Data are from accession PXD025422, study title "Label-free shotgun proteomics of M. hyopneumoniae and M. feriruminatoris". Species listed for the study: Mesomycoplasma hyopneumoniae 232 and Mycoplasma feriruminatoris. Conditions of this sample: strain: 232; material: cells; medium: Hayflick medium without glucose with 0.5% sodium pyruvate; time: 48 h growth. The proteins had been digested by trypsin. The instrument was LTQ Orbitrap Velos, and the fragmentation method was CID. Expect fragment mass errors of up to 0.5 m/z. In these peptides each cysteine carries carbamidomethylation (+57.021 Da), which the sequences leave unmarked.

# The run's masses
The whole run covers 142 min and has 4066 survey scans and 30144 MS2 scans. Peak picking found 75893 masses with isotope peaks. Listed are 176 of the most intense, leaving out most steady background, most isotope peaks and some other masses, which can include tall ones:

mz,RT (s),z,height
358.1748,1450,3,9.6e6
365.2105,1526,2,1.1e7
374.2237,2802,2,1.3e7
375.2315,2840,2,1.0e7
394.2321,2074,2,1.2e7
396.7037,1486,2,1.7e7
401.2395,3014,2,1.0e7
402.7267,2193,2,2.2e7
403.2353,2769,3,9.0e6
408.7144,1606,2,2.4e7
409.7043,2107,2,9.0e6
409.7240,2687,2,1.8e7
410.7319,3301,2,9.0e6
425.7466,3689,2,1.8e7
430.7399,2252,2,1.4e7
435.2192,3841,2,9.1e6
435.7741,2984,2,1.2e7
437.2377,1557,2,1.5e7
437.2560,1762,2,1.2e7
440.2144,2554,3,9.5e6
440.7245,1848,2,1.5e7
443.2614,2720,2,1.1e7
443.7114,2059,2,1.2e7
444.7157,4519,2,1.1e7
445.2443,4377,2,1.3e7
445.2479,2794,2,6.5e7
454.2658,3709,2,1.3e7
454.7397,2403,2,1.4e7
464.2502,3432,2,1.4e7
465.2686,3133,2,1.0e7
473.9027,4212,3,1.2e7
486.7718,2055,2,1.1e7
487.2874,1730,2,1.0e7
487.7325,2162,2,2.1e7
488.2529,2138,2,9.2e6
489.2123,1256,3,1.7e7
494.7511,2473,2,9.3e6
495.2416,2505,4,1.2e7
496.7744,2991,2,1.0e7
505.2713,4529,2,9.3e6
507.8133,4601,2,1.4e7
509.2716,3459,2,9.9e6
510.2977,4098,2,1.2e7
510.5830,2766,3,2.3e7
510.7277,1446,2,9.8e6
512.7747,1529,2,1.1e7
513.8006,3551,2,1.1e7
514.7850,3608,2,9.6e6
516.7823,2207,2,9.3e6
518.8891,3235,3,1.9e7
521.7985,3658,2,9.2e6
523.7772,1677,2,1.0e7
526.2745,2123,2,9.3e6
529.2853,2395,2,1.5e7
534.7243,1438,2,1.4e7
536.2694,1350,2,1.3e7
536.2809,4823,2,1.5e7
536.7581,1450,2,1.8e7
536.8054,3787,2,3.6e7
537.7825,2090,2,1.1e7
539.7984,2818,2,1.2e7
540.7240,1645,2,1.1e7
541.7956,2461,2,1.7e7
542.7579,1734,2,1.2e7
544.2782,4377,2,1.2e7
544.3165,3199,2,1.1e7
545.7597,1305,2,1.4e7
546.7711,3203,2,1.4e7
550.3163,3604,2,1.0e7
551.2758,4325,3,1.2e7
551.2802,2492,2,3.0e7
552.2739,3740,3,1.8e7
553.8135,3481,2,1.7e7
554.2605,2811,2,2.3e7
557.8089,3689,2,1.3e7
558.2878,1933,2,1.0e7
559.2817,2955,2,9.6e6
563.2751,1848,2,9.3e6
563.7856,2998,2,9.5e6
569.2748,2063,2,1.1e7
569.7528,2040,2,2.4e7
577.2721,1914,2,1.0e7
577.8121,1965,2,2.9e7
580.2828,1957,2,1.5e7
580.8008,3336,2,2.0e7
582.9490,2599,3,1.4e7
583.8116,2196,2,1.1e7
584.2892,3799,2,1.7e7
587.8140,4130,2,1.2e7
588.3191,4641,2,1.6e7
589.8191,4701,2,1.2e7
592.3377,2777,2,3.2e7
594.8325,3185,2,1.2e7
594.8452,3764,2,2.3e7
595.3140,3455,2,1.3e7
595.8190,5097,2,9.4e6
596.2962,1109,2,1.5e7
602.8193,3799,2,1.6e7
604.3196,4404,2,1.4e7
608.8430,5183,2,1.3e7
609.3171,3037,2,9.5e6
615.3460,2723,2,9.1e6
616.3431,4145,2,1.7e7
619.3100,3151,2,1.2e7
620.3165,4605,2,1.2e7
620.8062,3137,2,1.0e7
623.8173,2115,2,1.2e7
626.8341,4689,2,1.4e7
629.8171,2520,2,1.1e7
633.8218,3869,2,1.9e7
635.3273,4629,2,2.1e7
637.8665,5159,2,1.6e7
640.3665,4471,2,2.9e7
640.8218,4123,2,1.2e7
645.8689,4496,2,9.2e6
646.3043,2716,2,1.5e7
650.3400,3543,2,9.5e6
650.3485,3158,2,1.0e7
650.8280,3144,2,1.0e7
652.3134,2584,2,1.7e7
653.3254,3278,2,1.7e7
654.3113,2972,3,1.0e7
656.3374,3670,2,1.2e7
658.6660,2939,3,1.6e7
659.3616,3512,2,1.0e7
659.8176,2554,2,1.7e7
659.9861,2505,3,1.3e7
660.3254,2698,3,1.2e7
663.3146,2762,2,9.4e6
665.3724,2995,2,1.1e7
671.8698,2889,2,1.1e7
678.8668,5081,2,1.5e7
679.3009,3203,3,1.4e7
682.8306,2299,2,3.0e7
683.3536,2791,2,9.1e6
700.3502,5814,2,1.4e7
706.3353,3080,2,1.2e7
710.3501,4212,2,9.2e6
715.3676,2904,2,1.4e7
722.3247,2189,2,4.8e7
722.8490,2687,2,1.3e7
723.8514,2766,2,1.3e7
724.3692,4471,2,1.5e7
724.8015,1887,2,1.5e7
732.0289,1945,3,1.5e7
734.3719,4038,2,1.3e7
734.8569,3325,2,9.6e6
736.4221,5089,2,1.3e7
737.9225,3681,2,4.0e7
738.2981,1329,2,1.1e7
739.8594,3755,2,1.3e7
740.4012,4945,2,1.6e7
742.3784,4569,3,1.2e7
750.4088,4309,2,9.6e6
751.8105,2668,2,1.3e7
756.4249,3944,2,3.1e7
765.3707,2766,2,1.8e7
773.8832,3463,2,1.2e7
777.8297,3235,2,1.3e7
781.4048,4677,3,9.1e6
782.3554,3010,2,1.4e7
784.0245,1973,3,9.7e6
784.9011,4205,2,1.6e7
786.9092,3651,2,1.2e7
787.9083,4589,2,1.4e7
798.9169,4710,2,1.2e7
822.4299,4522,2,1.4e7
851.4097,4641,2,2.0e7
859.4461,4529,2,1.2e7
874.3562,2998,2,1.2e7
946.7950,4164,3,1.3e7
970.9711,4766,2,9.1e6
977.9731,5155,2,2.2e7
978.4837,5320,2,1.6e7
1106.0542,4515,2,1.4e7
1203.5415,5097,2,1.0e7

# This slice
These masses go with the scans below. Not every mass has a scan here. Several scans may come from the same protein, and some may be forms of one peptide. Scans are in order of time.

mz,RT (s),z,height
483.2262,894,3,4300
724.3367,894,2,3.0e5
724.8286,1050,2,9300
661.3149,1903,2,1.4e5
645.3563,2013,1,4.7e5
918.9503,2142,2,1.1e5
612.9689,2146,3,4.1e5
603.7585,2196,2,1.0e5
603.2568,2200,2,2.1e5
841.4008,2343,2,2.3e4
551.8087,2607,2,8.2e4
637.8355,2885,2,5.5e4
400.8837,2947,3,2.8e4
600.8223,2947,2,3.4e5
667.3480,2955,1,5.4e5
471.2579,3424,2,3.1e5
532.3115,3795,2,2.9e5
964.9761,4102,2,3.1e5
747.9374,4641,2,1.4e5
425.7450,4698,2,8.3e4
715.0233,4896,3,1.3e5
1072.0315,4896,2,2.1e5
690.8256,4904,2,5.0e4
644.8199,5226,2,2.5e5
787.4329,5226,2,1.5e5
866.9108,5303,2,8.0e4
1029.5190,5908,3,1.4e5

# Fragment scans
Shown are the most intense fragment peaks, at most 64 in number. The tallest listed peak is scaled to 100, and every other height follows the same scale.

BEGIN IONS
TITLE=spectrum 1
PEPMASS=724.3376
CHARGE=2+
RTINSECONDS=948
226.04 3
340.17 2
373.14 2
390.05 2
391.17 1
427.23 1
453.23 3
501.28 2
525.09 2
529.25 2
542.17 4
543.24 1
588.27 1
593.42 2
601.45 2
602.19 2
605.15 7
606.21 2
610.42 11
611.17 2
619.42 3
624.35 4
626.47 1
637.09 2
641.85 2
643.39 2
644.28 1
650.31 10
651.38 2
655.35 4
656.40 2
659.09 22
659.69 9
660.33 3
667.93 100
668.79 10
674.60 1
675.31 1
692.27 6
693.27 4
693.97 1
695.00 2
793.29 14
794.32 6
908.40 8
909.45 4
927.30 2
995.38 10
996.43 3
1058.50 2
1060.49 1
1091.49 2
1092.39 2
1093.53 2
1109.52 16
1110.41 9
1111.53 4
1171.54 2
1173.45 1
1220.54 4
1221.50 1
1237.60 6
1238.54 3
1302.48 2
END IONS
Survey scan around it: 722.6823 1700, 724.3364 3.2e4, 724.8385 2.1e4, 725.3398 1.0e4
Call: IPQNSDTSSQNEK
Confidence in the match: very high
Other candidates: -
From: Uncharacterized protein (mhp279, Q601C3, Mesomycoplasma hyopneumoniae)
Annotated peaks: y3 390.05, y5 605.15, y6 692.27, y7 793.29, y8 908.40, y9 995.38, y10 1109.52, y11 1237.60, y11++ 619.42, y12++ 667.93, b4 453.23, b6 655.35, y11-NH3 1220.54, y11-H2O++ 610.42, y12-H2O++ 659.09, b6-H2O 637.09, y5 iso1 606.21, y7 iso1 794.32, y8 iso1 909.45, y9 iso1 996.43, y10 iso1 1110.41, y11-NH3 iso1 1221.50, y11 iso1 1238.54

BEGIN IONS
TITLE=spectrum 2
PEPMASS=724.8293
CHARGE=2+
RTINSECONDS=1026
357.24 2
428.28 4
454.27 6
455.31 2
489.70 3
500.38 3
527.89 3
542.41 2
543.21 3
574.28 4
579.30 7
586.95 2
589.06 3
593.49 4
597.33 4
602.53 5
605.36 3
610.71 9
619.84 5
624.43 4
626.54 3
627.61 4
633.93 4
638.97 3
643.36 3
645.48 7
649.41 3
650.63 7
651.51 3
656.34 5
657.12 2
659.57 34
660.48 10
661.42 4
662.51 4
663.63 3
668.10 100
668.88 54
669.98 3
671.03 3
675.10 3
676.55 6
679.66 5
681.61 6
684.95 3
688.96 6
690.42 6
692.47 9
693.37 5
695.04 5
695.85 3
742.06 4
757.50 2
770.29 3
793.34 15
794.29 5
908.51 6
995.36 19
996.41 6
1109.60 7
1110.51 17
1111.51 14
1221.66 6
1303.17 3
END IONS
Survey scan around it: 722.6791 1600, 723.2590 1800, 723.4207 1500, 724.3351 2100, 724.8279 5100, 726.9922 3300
Against scan 1, this peptide measures about 0.98 Da heavier. The peaks in common include that scan's y5, y6, y7, y8, y9 and y12++.
Call: IPQN(deam)SDTSSQNEK
Confidence in the match: high
Other candidates: IPQ(deam)NSDTSSQNEK (very low)
From: Uncharacterized protein (mhp279, Q601C3, Mesomycoplasma hyopneumoniae)
Annotated peaks for the leading candidate: y5 605.36, y6 692.47, y7 793.34, y8 908.51, y9 995.36, y10 1110.51, y12++ 668.10, b4 454.27, b6 656.34, b7 757.50, y4-H2O 500.38, y11-H2O++ 610.71, y12-H2O++ 659.57, b4 iso1 455.31, y6 iso1 693.37, y7 iso1 794.29, y9 iso1 996.41, y10 iso1 1111.51

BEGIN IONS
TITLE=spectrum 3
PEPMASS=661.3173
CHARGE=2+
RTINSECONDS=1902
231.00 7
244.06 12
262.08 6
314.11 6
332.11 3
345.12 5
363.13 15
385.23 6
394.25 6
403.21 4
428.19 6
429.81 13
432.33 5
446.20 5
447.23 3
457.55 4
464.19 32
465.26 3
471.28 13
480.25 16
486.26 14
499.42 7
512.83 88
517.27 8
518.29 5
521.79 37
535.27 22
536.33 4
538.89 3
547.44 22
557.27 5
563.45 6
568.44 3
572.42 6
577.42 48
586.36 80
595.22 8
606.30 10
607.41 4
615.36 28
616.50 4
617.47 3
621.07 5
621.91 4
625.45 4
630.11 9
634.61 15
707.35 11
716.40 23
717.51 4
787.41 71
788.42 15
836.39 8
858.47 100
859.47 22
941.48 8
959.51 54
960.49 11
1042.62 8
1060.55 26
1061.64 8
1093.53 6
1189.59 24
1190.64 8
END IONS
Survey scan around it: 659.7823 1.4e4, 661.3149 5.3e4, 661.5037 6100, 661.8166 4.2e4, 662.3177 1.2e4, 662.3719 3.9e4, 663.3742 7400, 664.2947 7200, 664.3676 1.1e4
Call: RSEIETAATTEN
Confidence in the match: very high
Other candidates: -
From: Uncharacterized protein (mhp279, Q601C3, Mesomycoplasma hyopneumoniae)
Annotated peaks: y2 262.08, y3 363.13, y4 464.19, y5 535.27, y6 606.30, y7 707.35, y8 836.39, b4 486.26, b5 615.36, b6 716.40, b7 787.41, b8 858.47, b8++ 429.81, b9 959.51, b9++ 480.25, b10 1060.55, b11 1189.59, y4-H2O 446.20, y5-H2O 517.27, b9-H2O 941.48, b10-H2O 1042.62, b2 or y2-H2O 244.06, y4 iso1 465.26, y5 iso1 536.33, y6 iso1 607.41, b5 iso1 616.50, b6 iso1 717.51, b7 iso1 788.42, b8 iso1 859.47, b9 iso1 960.49, b10 iso1 1061.64, b11 iso1 1190.64

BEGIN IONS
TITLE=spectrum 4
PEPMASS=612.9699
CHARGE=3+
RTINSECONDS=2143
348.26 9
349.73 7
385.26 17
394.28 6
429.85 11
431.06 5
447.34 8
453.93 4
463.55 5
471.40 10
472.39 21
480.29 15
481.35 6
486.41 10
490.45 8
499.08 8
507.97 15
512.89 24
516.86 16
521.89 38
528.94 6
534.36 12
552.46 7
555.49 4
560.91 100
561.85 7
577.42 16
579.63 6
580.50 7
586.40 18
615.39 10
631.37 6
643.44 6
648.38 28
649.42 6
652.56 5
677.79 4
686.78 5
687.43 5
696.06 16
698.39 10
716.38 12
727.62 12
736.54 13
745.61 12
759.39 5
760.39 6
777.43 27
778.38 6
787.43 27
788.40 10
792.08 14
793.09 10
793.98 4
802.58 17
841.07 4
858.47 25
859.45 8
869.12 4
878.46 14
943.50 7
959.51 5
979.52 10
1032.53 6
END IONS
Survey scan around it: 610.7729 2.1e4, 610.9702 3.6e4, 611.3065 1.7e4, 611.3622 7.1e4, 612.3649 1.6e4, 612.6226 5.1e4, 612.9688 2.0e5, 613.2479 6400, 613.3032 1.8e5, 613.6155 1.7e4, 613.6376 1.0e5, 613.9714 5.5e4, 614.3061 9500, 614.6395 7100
Relative to scan 3, the neutral mass is about 515.27 Da heavier. The peaks in common include that scan's b4, b5, b6, b7, b8, b8++, b9 and b9++. Shifted by that mass: that scan's y2 to 777.43 (y7 here), y3 to 878.46 (y8 here), y4 to 979.52 (y9 here).
Call: RSEIETAATTENSVNSK
Confidence in the match: very high
Other candidates: -
From: Uncharacterized protein (mhp279, Q601C3, Mesomycoplasma hyopneumoniae)
Annotated peaks: y3 348.26, y4 447.34, y5 534.36, y6 648.38, y7 777.43, y8 878.46, y9 979.52, y9++ 490.45, y11++ 560.91, y16++ 841.07, b4 486.41, b5 615.39, b6 716.38, b7 787.43, b7++ 394.28, b8 858.47, b8++ 429.85, b9 959.51, b9++ 480.29, b12++ 652.56, b13++ 696.06, b14++ 745.61, b15++ 802.58, y6-NH3 631.37, y7-NH3 760.39, b6-H2O 698.39, b9-H2O++ 471.40, b10-H2O++ 521.89, b11-H2O++ 586.40, b14-H2O++ 736.54, y6 iso1 649.42, y7 iso1 778.38, b7 iso1 788.40, b8 iso1 859.45

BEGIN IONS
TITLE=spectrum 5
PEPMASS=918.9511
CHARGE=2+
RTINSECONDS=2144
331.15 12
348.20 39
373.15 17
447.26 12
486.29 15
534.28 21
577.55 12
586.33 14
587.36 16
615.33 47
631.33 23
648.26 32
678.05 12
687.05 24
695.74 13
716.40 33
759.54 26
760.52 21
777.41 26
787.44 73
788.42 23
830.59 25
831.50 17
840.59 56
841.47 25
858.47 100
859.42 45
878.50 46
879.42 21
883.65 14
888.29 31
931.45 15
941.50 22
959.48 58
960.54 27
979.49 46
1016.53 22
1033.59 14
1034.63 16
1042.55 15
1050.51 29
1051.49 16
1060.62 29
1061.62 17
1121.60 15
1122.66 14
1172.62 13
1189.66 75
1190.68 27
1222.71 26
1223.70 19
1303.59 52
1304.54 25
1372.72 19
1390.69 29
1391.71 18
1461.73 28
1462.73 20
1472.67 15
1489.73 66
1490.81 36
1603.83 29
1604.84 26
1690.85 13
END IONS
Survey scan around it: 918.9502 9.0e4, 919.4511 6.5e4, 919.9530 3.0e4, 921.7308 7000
Same neutral mass as scan 4, at another charge and at about the same time. Shared peaks include scan 4's b9, y3, y4, y5, y6, y7, y8 and y9.
Call: RSEIETAATTENSVNSK
Confidence in the match: very high
Other candidates: -
From: Uncharacterized protein (mhp279, Q601C3, Mesomycoplasma hyopneumoniae)
Annotated peaks: y3 348.20, y4 447.26, y5 534.28, y6 648.26, y7 777.41, y8 878.50, y9 979.49, y10 1050.51, y11 1121.60, y12 1222.71, b3 373.15, b4 486.29, b5 615.33, b6 716.40, b7 787.44, b8 858.47, b9 959.48, b10 1060.62, b11 1189.66, b12 1303.59, b13 1390.69, b14 1489.73, b15 1603.83, b16 1690.85, y3-NH3 331.15, y6-NH3 631.33, b9-H2O 941.50, b10-H2O 1042.55, b11-NH3 1172.62, b13-H2O 1372.72, b14-NH3 1472.67, a5 587.36, a14 1461.73, b7 iso1 788.42, b8 iso1 859.42, y8 iso1 879.42, b9 iso1 960.54, y10 iso1 1051.49, b10 iso1 1061.62, b11 iso1 1190.68, y12 iso1 1223.70, b12 iso1 1304.54, b13 iso1 1391.71, b14 iso1 1490.81, b15 iso1 1604.84

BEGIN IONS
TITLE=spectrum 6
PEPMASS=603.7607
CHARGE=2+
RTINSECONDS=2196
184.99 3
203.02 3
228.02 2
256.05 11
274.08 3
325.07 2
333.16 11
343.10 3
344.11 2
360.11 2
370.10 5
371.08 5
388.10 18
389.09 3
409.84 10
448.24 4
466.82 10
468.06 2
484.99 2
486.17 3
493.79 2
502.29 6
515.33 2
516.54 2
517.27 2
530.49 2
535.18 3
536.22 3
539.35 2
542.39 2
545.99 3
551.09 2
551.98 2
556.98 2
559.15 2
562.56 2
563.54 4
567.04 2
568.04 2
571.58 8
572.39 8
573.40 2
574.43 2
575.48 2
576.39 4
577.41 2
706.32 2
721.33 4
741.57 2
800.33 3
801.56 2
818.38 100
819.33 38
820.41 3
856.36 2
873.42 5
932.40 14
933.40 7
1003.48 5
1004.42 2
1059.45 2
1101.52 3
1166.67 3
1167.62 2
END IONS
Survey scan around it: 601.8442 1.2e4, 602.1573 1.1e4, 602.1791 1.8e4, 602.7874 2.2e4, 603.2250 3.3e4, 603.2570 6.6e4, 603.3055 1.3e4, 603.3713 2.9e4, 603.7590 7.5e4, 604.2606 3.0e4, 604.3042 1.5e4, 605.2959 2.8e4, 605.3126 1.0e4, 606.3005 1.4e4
Call: DSANPEGSDWK picked at isotope +1
Confidence in the match: very high
Other candidates: -
From: Uncharacterized protein (mhp279, Q601C3, Mesomycoplasma hyopneumoniae)
Annotated peaks: y2 333.16, y3 448.24, y4 535.18, y6 721.33, y7 818.38, y7++ 409.84, y8 932.40, y8++ 466.82, y9 1003.48, y9++ 502.29, b2 203.02, b3 274.08, b4 388.10, b9 873.42, b10 1059.45, y4-H2O 517.27, y7-H2O 800.33, b2-H2O 184.99, b3-H2O 256.05, b4-H2O 370.10, b9-NH3 856.36, a4 360.11, b4 iso1 389.09, y7 iso1 819.33, y8 iso1 933.40, y9 iso1 1004.42

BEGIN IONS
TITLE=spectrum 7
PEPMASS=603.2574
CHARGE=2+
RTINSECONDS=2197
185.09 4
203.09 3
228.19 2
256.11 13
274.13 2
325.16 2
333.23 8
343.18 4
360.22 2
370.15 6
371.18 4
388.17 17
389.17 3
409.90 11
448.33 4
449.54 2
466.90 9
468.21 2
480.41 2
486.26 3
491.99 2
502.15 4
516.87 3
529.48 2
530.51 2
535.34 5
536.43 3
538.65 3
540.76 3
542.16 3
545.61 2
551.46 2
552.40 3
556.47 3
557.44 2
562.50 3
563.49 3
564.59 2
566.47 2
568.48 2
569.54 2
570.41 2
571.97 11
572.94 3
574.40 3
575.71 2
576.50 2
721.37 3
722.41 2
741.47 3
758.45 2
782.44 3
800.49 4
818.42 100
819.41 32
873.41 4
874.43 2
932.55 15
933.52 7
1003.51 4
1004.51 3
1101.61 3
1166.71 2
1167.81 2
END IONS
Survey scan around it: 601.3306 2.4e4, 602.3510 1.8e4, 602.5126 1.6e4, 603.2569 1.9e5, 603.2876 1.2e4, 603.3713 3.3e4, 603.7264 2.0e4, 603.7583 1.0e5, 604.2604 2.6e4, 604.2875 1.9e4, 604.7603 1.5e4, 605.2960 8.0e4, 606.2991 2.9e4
Call: DSANPEGSDWK
Confidence in the match: very high
Other candidates: -
From: Uncharacterized protein (mhp279, Q601C3, Mesomycoplasma hyopneumoniae)
Annotated peaks: y2 333.23, y3 448.33, y4 535.34, y6 721.37, y7 818.42, y7++ 409.90, y8 932.55, y8++ 466.90, y9 1003.51, b2 203.09, b3 274.13, b4 388.17, b8 758.45, b9 873.41, y5-H2O 574.40, y7-H2O 800.49, b2-H2O 185.09, b3-H2O 256.11, b4-H2O 370.15, b5-NH3 468.21, b4 iso1 389.17, y6 iso1 722.41, y7 iso1 819.41, b9 iso1 874.43, y8 iso1 933.52, y9 iso1 1004.51

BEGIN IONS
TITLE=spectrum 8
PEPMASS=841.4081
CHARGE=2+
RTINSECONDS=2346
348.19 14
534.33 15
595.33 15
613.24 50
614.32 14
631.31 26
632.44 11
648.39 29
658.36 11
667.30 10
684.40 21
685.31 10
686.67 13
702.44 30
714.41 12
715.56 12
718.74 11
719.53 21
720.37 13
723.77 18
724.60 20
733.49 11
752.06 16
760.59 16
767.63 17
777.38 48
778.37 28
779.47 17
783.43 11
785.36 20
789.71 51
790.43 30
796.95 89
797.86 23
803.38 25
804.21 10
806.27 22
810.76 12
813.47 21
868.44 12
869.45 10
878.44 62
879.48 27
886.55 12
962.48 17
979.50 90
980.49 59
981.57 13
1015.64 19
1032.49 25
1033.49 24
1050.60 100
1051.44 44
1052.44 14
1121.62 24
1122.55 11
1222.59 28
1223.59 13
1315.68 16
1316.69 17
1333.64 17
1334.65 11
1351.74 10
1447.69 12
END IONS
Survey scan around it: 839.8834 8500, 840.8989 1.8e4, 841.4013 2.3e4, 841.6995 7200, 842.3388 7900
Call: SEIETAATTENSVNSK picked at isotope +1
Confidence in the match: high
Other candidates: -
From: Uncharacterized protein (mhp279, Q601C3, Mesomycoplasma hyopneumoniae)
Annotated peaks: y3 348.19, y5 534.33, y6 648.39, y7 777.38, y8 878.44, y9 979.50, y10 1050.60, y11 1121.62, y12 1222.59, y13 1351.74, b6 631.31, b7 702.44, b8 803.38, b13 1333.64, b14 1447.69, y9-NH3 962.48, y10-H2O 1032.49, b6-H2O 613.24, b7-H2O 684.40, b8-H2O 785.36, b13-H2O 1315.68, b13-NH3 1316.69, b6-H2O iso1 614.32, b6 iso1 632.44, b7-H2O iso1 685.31, y7 iso1 778.37, b8 iso1 804.21, y8 iso1 879.48, y9 iso1 980.49, y10 iso1 1051.44, y11 iso1 1122.55, y12 iso1 1223.59

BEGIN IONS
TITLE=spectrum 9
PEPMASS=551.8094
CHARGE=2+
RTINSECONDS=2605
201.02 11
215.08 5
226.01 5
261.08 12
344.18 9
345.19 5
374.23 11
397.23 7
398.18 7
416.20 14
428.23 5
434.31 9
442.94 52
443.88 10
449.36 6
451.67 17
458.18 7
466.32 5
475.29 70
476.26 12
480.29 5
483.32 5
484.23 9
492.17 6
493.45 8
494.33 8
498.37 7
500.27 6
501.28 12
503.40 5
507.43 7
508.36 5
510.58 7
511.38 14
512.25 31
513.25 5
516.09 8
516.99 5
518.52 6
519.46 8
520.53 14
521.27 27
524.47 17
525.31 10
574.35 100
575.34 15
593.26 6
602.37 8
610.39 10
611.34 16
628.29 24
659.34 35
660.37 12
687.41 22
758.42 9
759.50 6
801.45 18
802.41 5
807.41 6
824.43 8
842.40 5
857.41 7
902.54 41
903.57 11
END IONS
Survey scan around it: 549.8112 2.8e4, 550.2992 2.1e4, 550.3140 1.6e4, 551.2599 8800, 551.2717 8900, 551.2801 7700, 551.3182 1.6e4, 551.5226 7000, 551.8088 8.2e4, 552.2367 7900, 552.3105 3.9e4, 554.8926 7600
Call: AETNIVTINK
Confidence in the match: very high
Other candidates: -
From: Hemolysin (hlyC, Q5ZZP4, Mesomycoplasma hyopneumoniae)
Annotated peaks: y2 261.08, y3 374.23, y4 475.29, y5 574.35, y6 687.41, y6++ 344.18, y7 801.45, y8 902.54, y8++ 451.67, b2 201.02, b4 416.20, b6 628.29, b8 842.40, y4-NH3 458.18, y8-H2O++ 442.94, b4-H2O 398.18, b5-NH3 512.25, b6-H2O 610.39, b6-NH3 611.34, b8-H2O 824.43, a5 501.28, y4 iso1 476.26, b5-NH3 iso1 513.25, y5 iso1 575.34, y7 iso1 802.41, y8 iso1 903.57

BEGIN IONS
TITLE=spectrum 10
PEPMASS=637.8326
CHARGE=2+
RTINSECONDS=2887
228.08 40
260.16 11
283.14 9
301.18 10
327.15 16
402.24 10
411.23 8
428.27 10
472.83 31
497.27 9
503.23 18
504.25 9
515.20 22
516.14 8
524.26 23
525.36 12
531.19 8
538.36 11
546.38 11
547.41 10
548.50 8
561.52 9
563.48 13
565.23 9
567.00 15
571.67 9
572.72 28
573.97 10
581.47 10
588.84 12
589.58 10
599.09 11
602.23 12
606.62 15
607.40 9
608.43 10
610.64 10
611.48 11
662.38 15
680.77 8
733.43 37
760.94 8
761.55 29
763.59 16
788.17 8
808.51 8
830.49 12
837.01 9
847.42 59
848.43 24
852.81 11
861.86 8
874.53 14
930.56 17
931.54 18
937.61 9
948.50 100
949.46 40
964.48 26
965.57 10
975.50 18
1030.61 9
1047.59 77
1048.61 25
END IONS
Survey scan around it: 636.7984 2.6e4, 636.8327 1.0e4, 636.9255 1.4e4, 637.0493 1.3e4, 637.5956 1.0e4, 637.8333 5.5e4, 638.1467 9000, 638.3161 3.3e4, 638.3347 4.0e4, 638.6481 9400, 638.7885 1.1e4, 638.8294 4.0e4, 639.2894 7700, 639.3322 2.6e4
Call: INVTNTENELK
Confidence in the match: high
Other candidates: -
From: Hemolysin (hlyC, Q5ZZP4, Mesomycoplasma hyopneumoniae)
Annotated peaks: y2 260.16, y4 503.23, y6 733.43, y7 847.42, y8 948.50, y9 1047.59, y10++ 581.47, b2 228.08, b3 327.15, b4 428.27, b4-NH3 411.23, b5-H2O or y9++ 524.26, y7 iso1 848.43, y8 iso1 949.46, y9 iso1 1048.61

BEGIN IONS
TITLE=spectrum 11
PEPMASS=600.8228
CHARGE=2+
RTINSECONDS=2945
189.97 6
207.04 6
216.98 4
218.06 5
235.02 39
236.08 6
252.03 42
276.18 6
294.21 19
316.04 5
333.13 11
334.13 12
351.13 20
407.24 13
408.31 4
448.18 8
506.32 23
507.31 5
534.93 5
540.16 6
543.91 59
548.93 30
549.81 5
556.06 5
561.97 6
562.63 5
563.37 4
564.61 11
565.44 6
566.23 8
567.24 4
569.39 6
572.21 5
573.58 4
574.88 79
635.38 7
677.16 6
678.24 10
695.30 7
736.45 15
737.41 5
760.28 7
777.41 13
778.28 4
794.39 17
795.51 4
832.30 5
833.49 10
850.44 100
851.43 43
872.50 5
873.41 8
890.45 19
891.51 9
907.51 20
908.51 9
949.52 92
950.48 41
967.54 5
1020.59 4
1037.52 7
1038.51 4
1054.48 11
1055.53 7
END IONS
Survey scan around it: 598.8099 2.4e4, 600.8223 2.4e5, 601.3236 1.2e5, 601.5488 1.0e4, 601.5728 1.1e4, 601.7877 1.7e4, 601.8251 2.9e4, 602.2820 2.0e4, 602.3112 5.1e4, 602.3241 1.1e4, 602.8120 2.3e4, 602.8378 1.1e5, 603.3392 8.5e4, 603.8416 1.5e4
Call: NHVNTEVLFK
Confidence in the match: very high
Other candidates: -
From: Uncharacterized protein (mhp279, Q601C3, Mesomycoplasma hyopneumoniae)
Annotated peaks: y2 294.21, y3 407.24, y4 506.32, y5 635.38, y6 736.45, y7 850.44, y8 949.52, y9++ 543.91, b2 252.03, b3 351.13, b5 566.23, b6 695.30, b7 794.39, b8 907.51, b9 1054.48, y2-H2O 276.18, y7-NH3 833.49, b2-NH3 235.02, b3-H2O 333.13, b3-NH3 334.13, b4-NH3 448.18, b6-NH3 678.24, b7-NH3 777.41, b8-NH3 890.45, b9-NH3 1037.52, y3 iso1 408.31, y4 iso1 507.31, y6 iso1 737.41, b7-NH3 iso1 778.28, b7 iso1 795.51, y7 iso1 851.43, b8-NH3 iso1 891.51, b8 iso1 908.51, y8 iso1 950.48, b9-NH3 iso1 1038.51, b9 iso1 1055.53

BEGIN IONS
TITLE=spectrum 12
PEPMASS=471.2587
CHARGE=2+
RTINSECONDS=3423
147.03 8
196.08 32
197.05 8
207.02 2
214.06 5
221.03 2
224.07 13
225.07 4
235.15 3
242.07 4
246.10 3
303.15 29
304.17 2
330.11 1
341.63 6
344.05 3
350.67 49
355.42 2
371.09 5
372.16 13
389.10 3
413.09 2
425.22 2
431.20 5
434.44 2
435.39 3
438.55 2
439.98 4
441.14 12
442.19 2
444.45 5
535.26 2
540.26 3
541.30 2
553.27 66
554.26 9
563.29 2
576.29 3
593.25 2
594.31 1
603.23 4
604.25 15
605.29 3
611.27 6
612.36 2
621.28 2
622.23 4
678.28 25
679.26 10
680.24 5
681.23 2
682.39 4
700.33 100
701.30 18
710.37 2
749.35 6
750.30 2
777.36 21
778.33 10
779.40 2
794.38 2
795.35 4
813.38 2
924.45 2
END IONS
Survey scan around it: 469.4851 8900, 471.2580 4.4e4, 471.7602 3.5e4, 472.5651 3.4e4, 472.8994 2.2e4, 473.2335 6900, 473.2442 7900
Call: QIFSYGVK
Confidence in the match: high
Other candidates: -
From: Uncharacterized protein (mhp279, Q601C3, Mesomycoplasma hyopneumoniae)
Annotated peaks: y1 147.03, y2 246.10, y3 303.15, y5 553.27, y6 700.33, y6++ 350.67, b2 242.07, b3 389.10, y5-H2O 535.26, y6-H2O 682.39, b2-H2O 224.07, b3-H2O 371.09, b3-NH3 372.16, b5-NH3 622.23, b6-H2O 678.28, b7-H2O 777.36, a2 214.06, a5 611.27, y5 iso1 554.26, y6 iso1 701.30

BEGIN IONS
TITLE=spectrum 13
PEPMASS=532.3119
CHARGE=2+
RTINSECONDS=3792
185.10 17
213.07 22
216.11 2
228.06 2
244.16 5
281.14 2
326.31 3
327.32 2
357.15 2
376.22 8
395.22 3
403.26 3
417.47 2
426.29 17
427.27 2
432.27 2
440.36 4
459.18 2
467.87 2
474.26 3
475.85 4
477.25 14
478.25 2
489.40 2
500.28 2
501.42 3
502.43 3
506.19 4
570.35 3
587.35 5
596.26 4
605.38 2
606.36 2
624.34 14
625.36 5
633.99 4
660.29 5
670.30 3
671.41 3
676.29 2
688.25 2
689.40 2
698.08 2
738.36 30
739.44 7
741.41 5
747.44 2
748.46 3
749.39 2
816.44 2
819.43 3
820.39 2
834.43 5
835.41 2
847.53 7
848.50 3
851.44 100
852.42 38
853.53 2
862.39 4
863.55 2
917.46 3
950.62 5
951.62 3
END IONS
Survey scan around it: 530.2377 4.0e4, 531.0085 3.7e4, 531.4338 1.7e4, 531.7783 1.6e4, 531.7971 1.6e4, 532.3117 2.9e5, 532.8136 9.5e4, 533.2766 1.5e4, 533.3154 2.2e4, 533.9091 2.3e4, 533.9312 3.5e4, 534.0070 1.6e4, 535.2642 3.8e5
Call: IVLNFTTQK
Confidence in the match: very high
Other candidates: -
From: Uncharacterized protein (mhp279, Q601C3, Mesomycoplasma hyopneumoniae)
Annotated peaks: y3 376.22, y4 477.25, y5 624.34, y6 738.36, y7 851.44, y7++ 426.29, y8 950.62, y8++ 475.85, b2 213.07, b3 326.31, b4 440.36, b5 587.35, b8 917.46, y4-H2O 459.18, y7-NH3 834.43, b5-NH3 570.35, b6-H2O 670.30, b6-NH3 671.41, a2 185.10, y4 iso1 478.25, y5 iso1 625.36, y6 iso1 739.44, y7-NH3 iso1 835.41, y7 iso1 852.42, y8 iso1 951.62

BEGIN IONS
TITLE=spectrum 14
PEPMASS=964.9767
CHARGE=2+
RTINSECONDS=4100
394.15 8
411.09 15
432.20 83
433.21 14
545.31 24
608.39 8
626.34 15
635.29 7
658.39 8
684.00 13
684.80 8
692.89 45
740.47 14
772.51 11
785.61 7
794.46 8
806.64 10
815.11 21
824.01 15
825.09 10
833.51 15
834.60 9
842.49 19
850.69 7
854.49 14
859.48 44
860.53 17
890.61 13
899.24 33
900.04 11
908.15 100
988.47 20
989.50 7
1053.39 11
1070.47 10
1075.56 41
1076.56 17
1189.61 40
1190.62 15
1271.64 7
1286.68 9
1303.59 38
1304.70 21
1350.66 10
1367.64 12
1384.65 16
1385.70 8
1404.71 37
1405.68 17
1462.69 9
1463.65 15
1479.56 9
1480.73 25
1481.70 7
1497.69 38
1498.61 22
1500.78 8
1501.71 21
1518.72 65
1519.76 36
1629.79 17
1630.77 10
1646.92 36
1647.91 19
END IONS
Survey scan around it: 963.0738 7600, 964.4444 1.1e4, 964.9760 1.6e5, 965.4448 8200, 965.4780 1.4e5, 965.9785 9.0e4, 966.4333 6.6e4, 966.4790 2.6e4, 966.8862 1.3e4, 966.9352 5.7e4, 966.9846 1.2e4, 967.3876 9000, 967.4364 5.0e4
Call: NPAQNTNNSESNLIWVK
Confidence in the match: very high
Other candidates: -
From: Uncharacterized protein (mhp279, Q601C3, Mesomycoplasma hyopneumoniae)
Annotated peaks: y3 432.20, y4 545.31, y5 658.39, y6 772.51, y7 859.48, y8 988.47, y9 1075.56, y10 1189.61, y11 1303.59, y12 1404.71, y13 1518.72, y14 1646.92, y14++ 824.01, y16++ 908.15, b4 411.09, b6 626.34, b8 854.49, b10 1070.47, b12 1271.64, b13 1384.65, b14 1497.69, y7-NH3 842.49, y11-NH3 1286.68, y13-H2O 1500.78, y13-NH3 1501.71, y14-NH3 1629.79, b4-NH3 394.15, b6-H2O 608.39, b10-NH3 1053.39, b13-NH3 1367.64, b14-H2O 1479.56, b14-NH3 1480.73, y3 iso1 433.21, y7 iso1 860.53, y8 iso1 989.50, y9 iso1 1076.56, y10 iso1 1190.62, y11 iso1 1304.70, b13 iso1 1385.70, y12 iso1 1405.68, b14-NH3 iso1 1481.70, b14 iso1 1498.61, y13 iso1 1519.76, y14-NH3 iso1 1630.77, y14 iso1 1647.91

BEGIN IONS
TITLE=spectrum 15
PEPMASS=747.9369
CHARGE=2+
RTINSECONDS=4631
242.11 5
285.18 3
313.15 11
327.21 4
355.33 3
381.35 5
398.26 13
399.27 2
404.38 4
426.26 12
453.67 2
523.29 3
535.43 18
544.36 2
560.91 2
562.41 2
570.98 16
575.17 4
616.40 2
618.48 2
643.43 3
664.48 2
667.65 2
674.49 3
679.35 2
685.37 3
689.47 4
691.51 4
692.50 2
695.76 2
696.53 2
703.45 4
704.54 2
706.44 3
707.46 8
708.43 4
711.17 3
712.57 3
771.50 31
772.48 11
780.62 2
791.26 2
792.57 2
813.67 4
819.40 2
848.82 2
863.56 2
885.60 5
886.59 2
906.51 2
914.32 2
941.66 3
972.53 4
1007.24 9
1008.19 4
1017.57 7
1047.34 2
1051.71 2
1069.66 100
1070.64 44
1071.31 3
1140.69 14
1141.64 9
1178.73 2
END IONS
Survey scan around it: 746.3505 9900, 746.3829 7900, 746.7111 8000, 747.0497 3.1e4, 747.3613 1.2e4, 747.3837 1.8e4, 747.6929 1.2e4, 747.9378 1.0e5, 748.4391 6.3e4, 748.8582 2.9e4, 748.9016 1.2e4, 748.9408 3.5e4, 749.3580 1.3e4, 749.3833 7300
Call: IAGLAPSNPPLFVAK
Confidence in the match: very high
Other candidates: -
From: Uncharacterized protein (mhp279, Q601C3, Mesomycoplasma hyopneumoniae)
Annotated peaks: y6 674.49, y7 771.50, y8 885.60, y9 972.53, y10 1069.66, y10++ 535.43, y11 1140.69, y11++ 570.98, b3 242.11, b4 355.33, b5 426.26, b6 523.29, b12 1178.73, y10-H2O 1051.71, b8-H2O 706.44, b8-NH3 707.46, a4 327.21, a5 398.26, b8-NH3 iso1 708.43, y7 iso1 772.48, y8 iso1 886.59, y10 iso1 1070.64, y11 iso1 1141.64

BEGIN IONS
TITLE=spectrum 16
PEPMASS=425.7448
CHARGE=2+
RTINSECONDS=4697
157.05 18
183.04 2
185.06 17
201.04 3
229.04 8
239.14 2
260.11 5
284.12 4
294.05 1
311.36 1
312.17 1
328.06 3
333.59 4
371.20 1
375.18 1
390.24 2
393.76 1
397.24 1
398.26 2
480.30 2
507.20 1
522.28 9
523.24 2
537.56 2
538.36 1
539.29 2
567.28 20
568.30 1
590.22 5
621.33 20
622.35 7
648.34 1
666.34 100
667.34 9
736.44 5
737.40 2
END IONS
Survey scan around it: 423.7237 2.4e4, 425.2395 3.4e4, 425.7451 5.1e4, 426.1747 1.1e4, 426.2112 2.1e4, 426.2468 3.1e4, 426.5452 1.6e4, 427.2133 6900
Call: AIVSWFK
Confidence in the match: very high
Other candidates: -
From: Uncharacterized protein (mhp279, Q601C3, Mesomycoplasma hyopneumoniae)
Annotated peaks: y3 480.30, y4 567.28, y5 666.34, y5++ 333.59, y6++ 390.24, b2 185.06, b4 371.20, a2 157.05, y4 iso1 568.30, y5 iso1 667.34

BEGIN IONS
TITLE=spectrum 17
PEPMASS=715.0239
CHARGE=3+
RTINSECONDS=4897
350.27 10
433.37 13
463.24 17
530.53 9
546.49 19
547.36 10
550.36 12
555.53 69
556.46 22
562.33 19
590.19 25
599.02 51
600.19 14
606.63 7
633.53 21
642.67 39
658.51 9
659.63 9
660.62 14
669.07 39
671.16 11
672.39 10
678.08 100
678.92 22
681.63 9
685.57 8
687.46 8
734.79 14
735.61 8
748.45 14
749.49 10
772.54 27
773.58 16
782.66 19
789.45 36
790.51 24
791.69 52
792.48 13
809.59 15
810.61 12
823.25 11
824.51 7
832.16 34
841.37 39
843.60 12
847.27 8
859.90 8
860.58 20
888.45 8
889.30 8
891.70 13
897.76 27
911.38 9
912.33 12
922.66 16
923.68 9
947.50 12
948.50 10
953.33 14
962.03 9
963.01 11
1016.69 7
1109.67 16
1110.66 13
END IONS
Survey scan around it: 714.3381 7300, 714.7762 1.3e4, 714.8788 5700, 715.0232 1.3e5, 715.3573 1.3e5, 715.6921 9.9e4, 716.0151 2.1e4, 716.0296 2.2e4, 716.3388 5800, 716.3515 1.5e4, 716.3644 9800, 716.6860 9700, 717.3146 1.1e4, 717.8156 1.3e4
Call: GYEIVNLASSPTYDSLASQK
Confidence in the match: very high
Other candidates: -
From: Uncharacterized protein (mhp279, Q601C3, Mesomycoplasma hyopneumoniae)
Annotated peaks: y4 433.37, y5 546.49, y6 633.53, y7 748.45, y8 911.38, y10 1109.67, y10++ 555.53, y11++ 599.02, y12++ 642.67, y13++ 678.08, y14++ 734.79, y15++ 791.69, y16++ 841.37, y17++ 897.76, y18++ 962.03, b3 350.27, b4 463.24, b5 562.33, b7 789.45, b8 860.58, b9 947.50, b17++ 891.70, y13-H2O++ 669.07, y16-H2O++ 832.16, y17-H2O++ 888.45, b6-H2O 658.51, b7-NH3 772.54, b8-NH3 843.60, b10-H2O 1016.69, b16-H2O++ 847.27, b7-NH3 iso1 773.58, y10 iso1 1110.66

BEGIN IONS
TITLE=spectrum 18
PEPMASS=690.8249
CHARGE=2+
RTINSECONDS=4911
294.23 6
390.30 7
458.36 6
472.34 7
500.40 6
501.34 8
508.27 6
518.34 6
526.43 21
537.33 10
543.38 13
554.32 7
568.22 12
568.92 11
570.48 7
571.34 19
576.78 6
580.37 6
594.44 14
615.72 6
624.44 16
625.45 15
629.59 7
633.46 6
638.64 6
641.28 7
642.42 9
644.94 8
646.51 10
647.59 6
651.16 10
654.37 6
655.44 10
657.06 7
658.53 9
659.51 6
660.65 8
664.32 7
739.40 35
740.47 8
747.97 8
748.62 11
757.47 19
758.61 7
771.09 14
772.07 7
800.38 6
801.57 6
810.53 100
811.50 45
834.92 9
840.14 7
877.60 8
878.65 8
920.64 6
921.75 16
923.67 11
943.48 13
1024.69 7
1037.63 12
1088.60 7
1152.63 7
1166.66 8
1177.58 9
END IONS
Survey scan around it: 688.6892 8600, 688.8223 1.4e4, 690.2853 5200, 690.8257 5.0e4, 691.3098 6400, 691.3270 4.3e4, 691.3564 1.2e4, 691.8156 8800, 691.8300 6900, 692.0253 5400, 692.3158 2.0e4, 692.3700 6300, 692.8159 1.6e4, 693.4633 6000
Call: VDENIADSFWGK
Confidence in the match: very high
Other candidates: -
From: Hemolysin (hlyC, Q5ZZP4, Mesomycoplasma hyopneumoniae)
Annotated peaks: y3 390.30, y4 537.33, y5 624.44, y6 739.40, y7 810.53, y8 923.67, y9 1037.63, y10 1166.66, b4 458.36, b5 571.34, b6 642.42, b7 757.47, b10 1177.58, b5-NH3 554.32, a5 543.38, b7 iso1 758.61, y7 iso1 811.50

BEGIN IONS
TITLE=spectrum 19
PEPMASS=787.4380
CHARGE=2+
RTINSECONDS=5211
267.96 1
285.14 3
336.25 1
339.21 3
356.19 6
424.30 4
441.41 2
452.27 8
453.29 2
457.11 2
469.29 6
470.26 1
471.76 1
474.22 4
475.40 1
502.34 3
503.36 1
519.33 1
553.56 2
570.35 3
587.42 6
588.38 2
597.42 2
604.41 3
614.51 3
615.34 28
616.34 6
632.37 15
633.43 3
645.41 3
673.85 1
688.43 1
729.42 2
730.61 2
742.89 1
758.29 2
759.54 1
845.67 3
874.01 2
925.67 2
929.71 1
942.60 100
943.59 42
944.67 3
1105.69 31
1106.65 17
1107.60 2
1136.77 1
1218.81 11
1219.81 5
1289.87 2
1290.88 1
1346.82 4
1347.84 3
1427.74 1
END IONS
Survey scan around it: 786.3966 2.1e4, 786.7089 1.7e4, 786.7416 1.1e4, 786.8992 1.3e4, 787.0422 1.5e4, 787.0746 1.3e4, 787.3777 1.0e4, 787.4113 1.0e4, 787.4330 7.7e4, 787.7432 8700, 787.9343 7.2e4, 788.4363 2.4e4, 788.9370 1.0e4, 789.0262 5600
Call: NLGALYPSLNDVGLK
Confidence in the match: high
Other candidates: -
From: Uncharacterized protein (mhp279, Q601C3, Mesomycoplasma hyopneumoniae)
Annotated peaks: y6 645.41, y8 845.67, y9 942.60, y10 1105.69, y11 1218.81, y13 1346.82, b3 285.14, b4 356.19, b5 469.29, b6 632.37, b4-NH3 339.21, b5-NH3 452.27, b6-H2O 614.51, b6-NH3 615.34, a6 604.41, b5-NH3 iso1 453.29, b5 iso1 470.26, b6-NH3 iso1 616.34, b6 iso1 633.43, y9 iso1 943.59, y10 iso1 1106.65, y11 iso1 1219.81, y13 iso1 1347.84

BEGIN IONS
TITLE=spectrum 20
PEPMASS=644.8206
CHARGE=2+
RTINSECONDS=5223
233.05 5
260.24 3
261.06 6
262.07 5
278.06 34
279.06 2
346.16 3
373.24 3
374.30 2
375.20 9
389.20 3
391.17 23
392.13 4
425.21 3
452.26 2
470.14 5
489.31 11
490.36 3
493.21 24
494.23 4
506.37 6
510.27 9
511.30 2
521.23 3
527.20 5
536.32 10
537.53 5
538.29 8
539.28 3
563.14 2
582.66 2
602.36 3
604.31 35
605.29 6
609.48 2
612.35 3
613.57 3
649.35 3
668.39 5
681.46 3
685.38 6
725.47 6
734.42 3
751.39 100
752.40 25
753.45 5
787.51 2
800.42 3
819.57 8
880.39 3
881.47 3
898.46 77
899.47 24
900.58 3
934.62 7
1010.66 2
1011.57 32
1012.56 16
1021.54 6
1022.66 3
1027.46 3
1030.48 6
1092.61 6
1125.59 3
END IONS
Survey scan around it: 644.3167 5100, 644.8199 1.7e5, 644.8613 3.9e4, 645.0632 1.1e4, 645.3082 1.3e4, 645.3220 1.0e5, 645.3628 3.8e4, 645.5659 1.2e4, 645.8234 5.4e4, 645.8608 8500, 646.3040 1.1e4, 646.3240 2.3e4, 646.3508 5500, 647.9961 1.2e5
Call: YNLFFDNISR
Confidence in the match: very high
Other candidates: -
From: Uncharacterized protein (mhp279, Q601C3, Mesomycoplasma hyopneumoniae)
Annotated peaks: y3 375.20, y4 489.31, y5 604.31, y6 751.39, y7 898.46, y8 1011.57, y9 1125.59, b2 278.06, b3 391.17, b4 538.29, b5 685.38, b6 800.42, b8 1027.46, y6-NH3 734.42, y7-H2O 880.39, b2-H2O 260.24, b2-NH3 261.06, b3-H2O 373.24, b4-NH3 521.23, b5-NH3 668.39, a4 510.27, b3 iso1 392.13, y4 iso1 490.36, b4 iso1 539.28, y5 iso1 605.29, y6 iso1 752.40, y7 iso1 899.47, y8 iso1 1012.56

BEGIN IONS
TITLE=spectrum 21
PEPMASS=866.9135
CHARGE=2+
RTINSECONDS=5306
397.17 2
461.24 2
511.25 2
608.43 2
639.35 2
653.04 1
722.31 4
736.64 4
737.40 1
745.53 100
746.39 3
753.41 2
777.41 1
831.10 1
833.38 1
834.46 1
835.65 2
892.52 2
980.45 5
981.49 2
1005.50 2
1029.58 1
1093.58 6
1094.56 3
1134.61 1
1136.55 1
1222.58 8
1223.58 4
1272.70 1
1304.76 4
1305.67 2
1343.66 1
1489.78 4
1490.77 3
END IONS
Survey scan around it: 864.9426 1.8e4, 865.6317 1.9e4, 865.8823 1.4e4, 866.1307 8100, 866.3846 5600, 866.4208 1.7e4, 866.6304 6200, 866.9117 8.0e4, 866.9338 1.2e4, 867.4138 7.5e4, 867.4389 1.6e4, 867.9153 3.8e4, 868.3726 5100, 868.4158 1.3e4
Call: DQPGIELEENFWQK
Confidence in the match: very high
Other candidates: -
From: Uncharacterized protein (mhp279, Q601C3, Mesomycoplasma hyopneumoniae)
Annotated peaks: y3 461.24, y5 722.31, y7 980.45, y8 1093.58, y9 1222.58, y12 1489.78, y12++ 745.53, b5 511.25, b7 753.41, y7 iso1 981.49, y8 iso1 1094.56, y9 iso1 1223.58, y12 iso1 1490.77

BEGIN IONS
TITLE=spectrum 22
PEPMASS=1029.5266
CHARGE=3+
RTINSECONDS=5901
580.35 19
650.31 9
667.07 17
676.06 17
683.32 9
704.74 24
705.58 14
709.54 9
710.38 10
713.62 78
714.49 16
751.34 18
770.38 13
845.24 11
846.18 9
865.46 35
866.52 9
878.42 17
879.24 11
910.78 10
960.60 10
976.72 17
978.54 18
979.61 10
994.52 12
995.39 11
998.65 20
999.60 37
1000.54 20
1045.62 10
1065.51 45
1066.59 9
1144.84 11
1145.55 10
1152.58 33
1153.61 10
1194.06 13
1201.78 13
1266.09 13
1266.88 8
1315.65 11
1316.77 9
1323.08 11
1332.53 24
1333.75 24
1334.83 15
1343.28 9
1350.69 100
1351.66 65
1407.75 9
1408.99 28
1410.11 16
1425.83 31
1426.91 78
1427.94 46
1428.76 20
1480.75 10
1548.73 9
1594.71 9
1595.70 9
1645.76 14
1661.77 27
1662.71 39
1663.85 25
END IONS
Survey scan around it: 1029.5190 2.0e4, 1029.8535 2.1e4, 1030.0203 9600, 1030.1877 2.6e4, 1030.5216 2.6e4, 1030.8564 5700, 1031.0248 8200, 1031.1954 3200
Call: SEINLQNQQNYSEIPDNTPVWLVGISK
Confidence in the match: high
Other candidates: -
From: Uncharacterized protein (mhp279, Q601C3, Mesomycoplasma hyopneumoniae)
Annotated peaks: y9 998.65, y13 1425.83, y13++ 713.62, y14++ 770.38, y16++ 878.42, y20++ 1144.84, y21++ 1201.78, y22++ 1266.09, b11 1332.53, b13 1548.73, b14 1661.77, b17++ 994.52, b10-NH3 1152.58, b11-NH3 1315.65, y25-H2O++ or b25++ 1426.91, b10-NH3 iso1 1153.61, b11-NH3 iso1 1316.77

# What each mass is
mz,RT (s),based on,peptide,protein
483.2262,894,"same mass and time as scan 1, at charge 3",IPQNSDTSSQNEK,mhp279
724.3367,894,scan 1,IPQNSDTSSQNEK,mhp279
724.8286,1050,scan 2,IPQN(deam)SDTSSQNEK (site uncertain),mhp279
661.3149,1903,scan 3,RSEIETAATTEN,mhp279
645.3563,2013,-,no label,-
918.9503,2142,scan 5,RSEIETAATTENSVNSK,mhp279
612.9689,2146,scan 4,RSEIETAATTENSVNSK,mhp279
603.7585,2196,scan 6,DSANPEGSDWK picked at isotope +1,mhp279
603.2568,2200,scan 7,DSANPEGSDWK,mhp279
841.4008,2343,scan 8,SEIETAATTENSVNSK picked at isotope +1,mhp279
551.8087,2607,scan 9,AETNIVTINK,hlyC
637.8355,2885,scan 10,INVTNTENELK,hlyC
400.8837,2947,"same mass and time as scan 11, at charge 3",NHVNTEVLFK,mhp279
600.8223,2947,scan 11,NHVNTEVLFK,mhp279
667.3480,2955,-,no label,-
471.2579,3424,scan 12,QIFSYGVK,mhp279
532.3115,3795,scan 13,IVLNFTTQK,mhp279
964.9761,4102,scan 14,NPAQNTNNSESNLIWVK,mhp279
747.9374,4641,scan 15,IAGLAPSNPPLFVAK,mhp279
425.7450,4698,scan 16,AIVSWFK,mhp279
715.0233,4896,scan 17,GYEIVNLASSPTYDSLASQK,mhp279
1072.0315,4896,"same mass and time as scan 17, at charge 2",GYEIVNLASSPTYDSLASQK,mhp279
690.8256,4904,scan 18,VDENIADSFWGK,hlyC
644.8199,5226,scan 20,YNLFFDNISR,mhp279
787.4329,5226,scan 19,NLGALYPSLNDVGLK,mhp279
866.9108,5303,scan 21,DQPGIELEENFWQK,mhp279
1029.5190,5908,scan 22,SEINLQNQQNYSEIPDNTPVWLVGISK,mhp279

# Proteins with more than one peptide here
- Scans 1, 2, 3, 4, 5, 6, 7, 8, 11, 12, 13, 14, 15, 16, 17, 19, 20, 21 and 22: 16 peptides of Uncharacterized protein (mhp279, Q601C3, Mesomycoplasma hyopneumoniae). These scans cover residues 545-571, 611-628, 651-665, 725-739, 744-754, 781-806, 812-855, 904-930 and 943-952 of its 976 residues.
- Scans 9, 10 and 18: 3 peptides of Hemolysin (hlyC, Q5ZZP4, Mesomycoplasma hyopneumoniae). These scans cover residues 37-48, 154-164 and 337-346 of its 410 residues.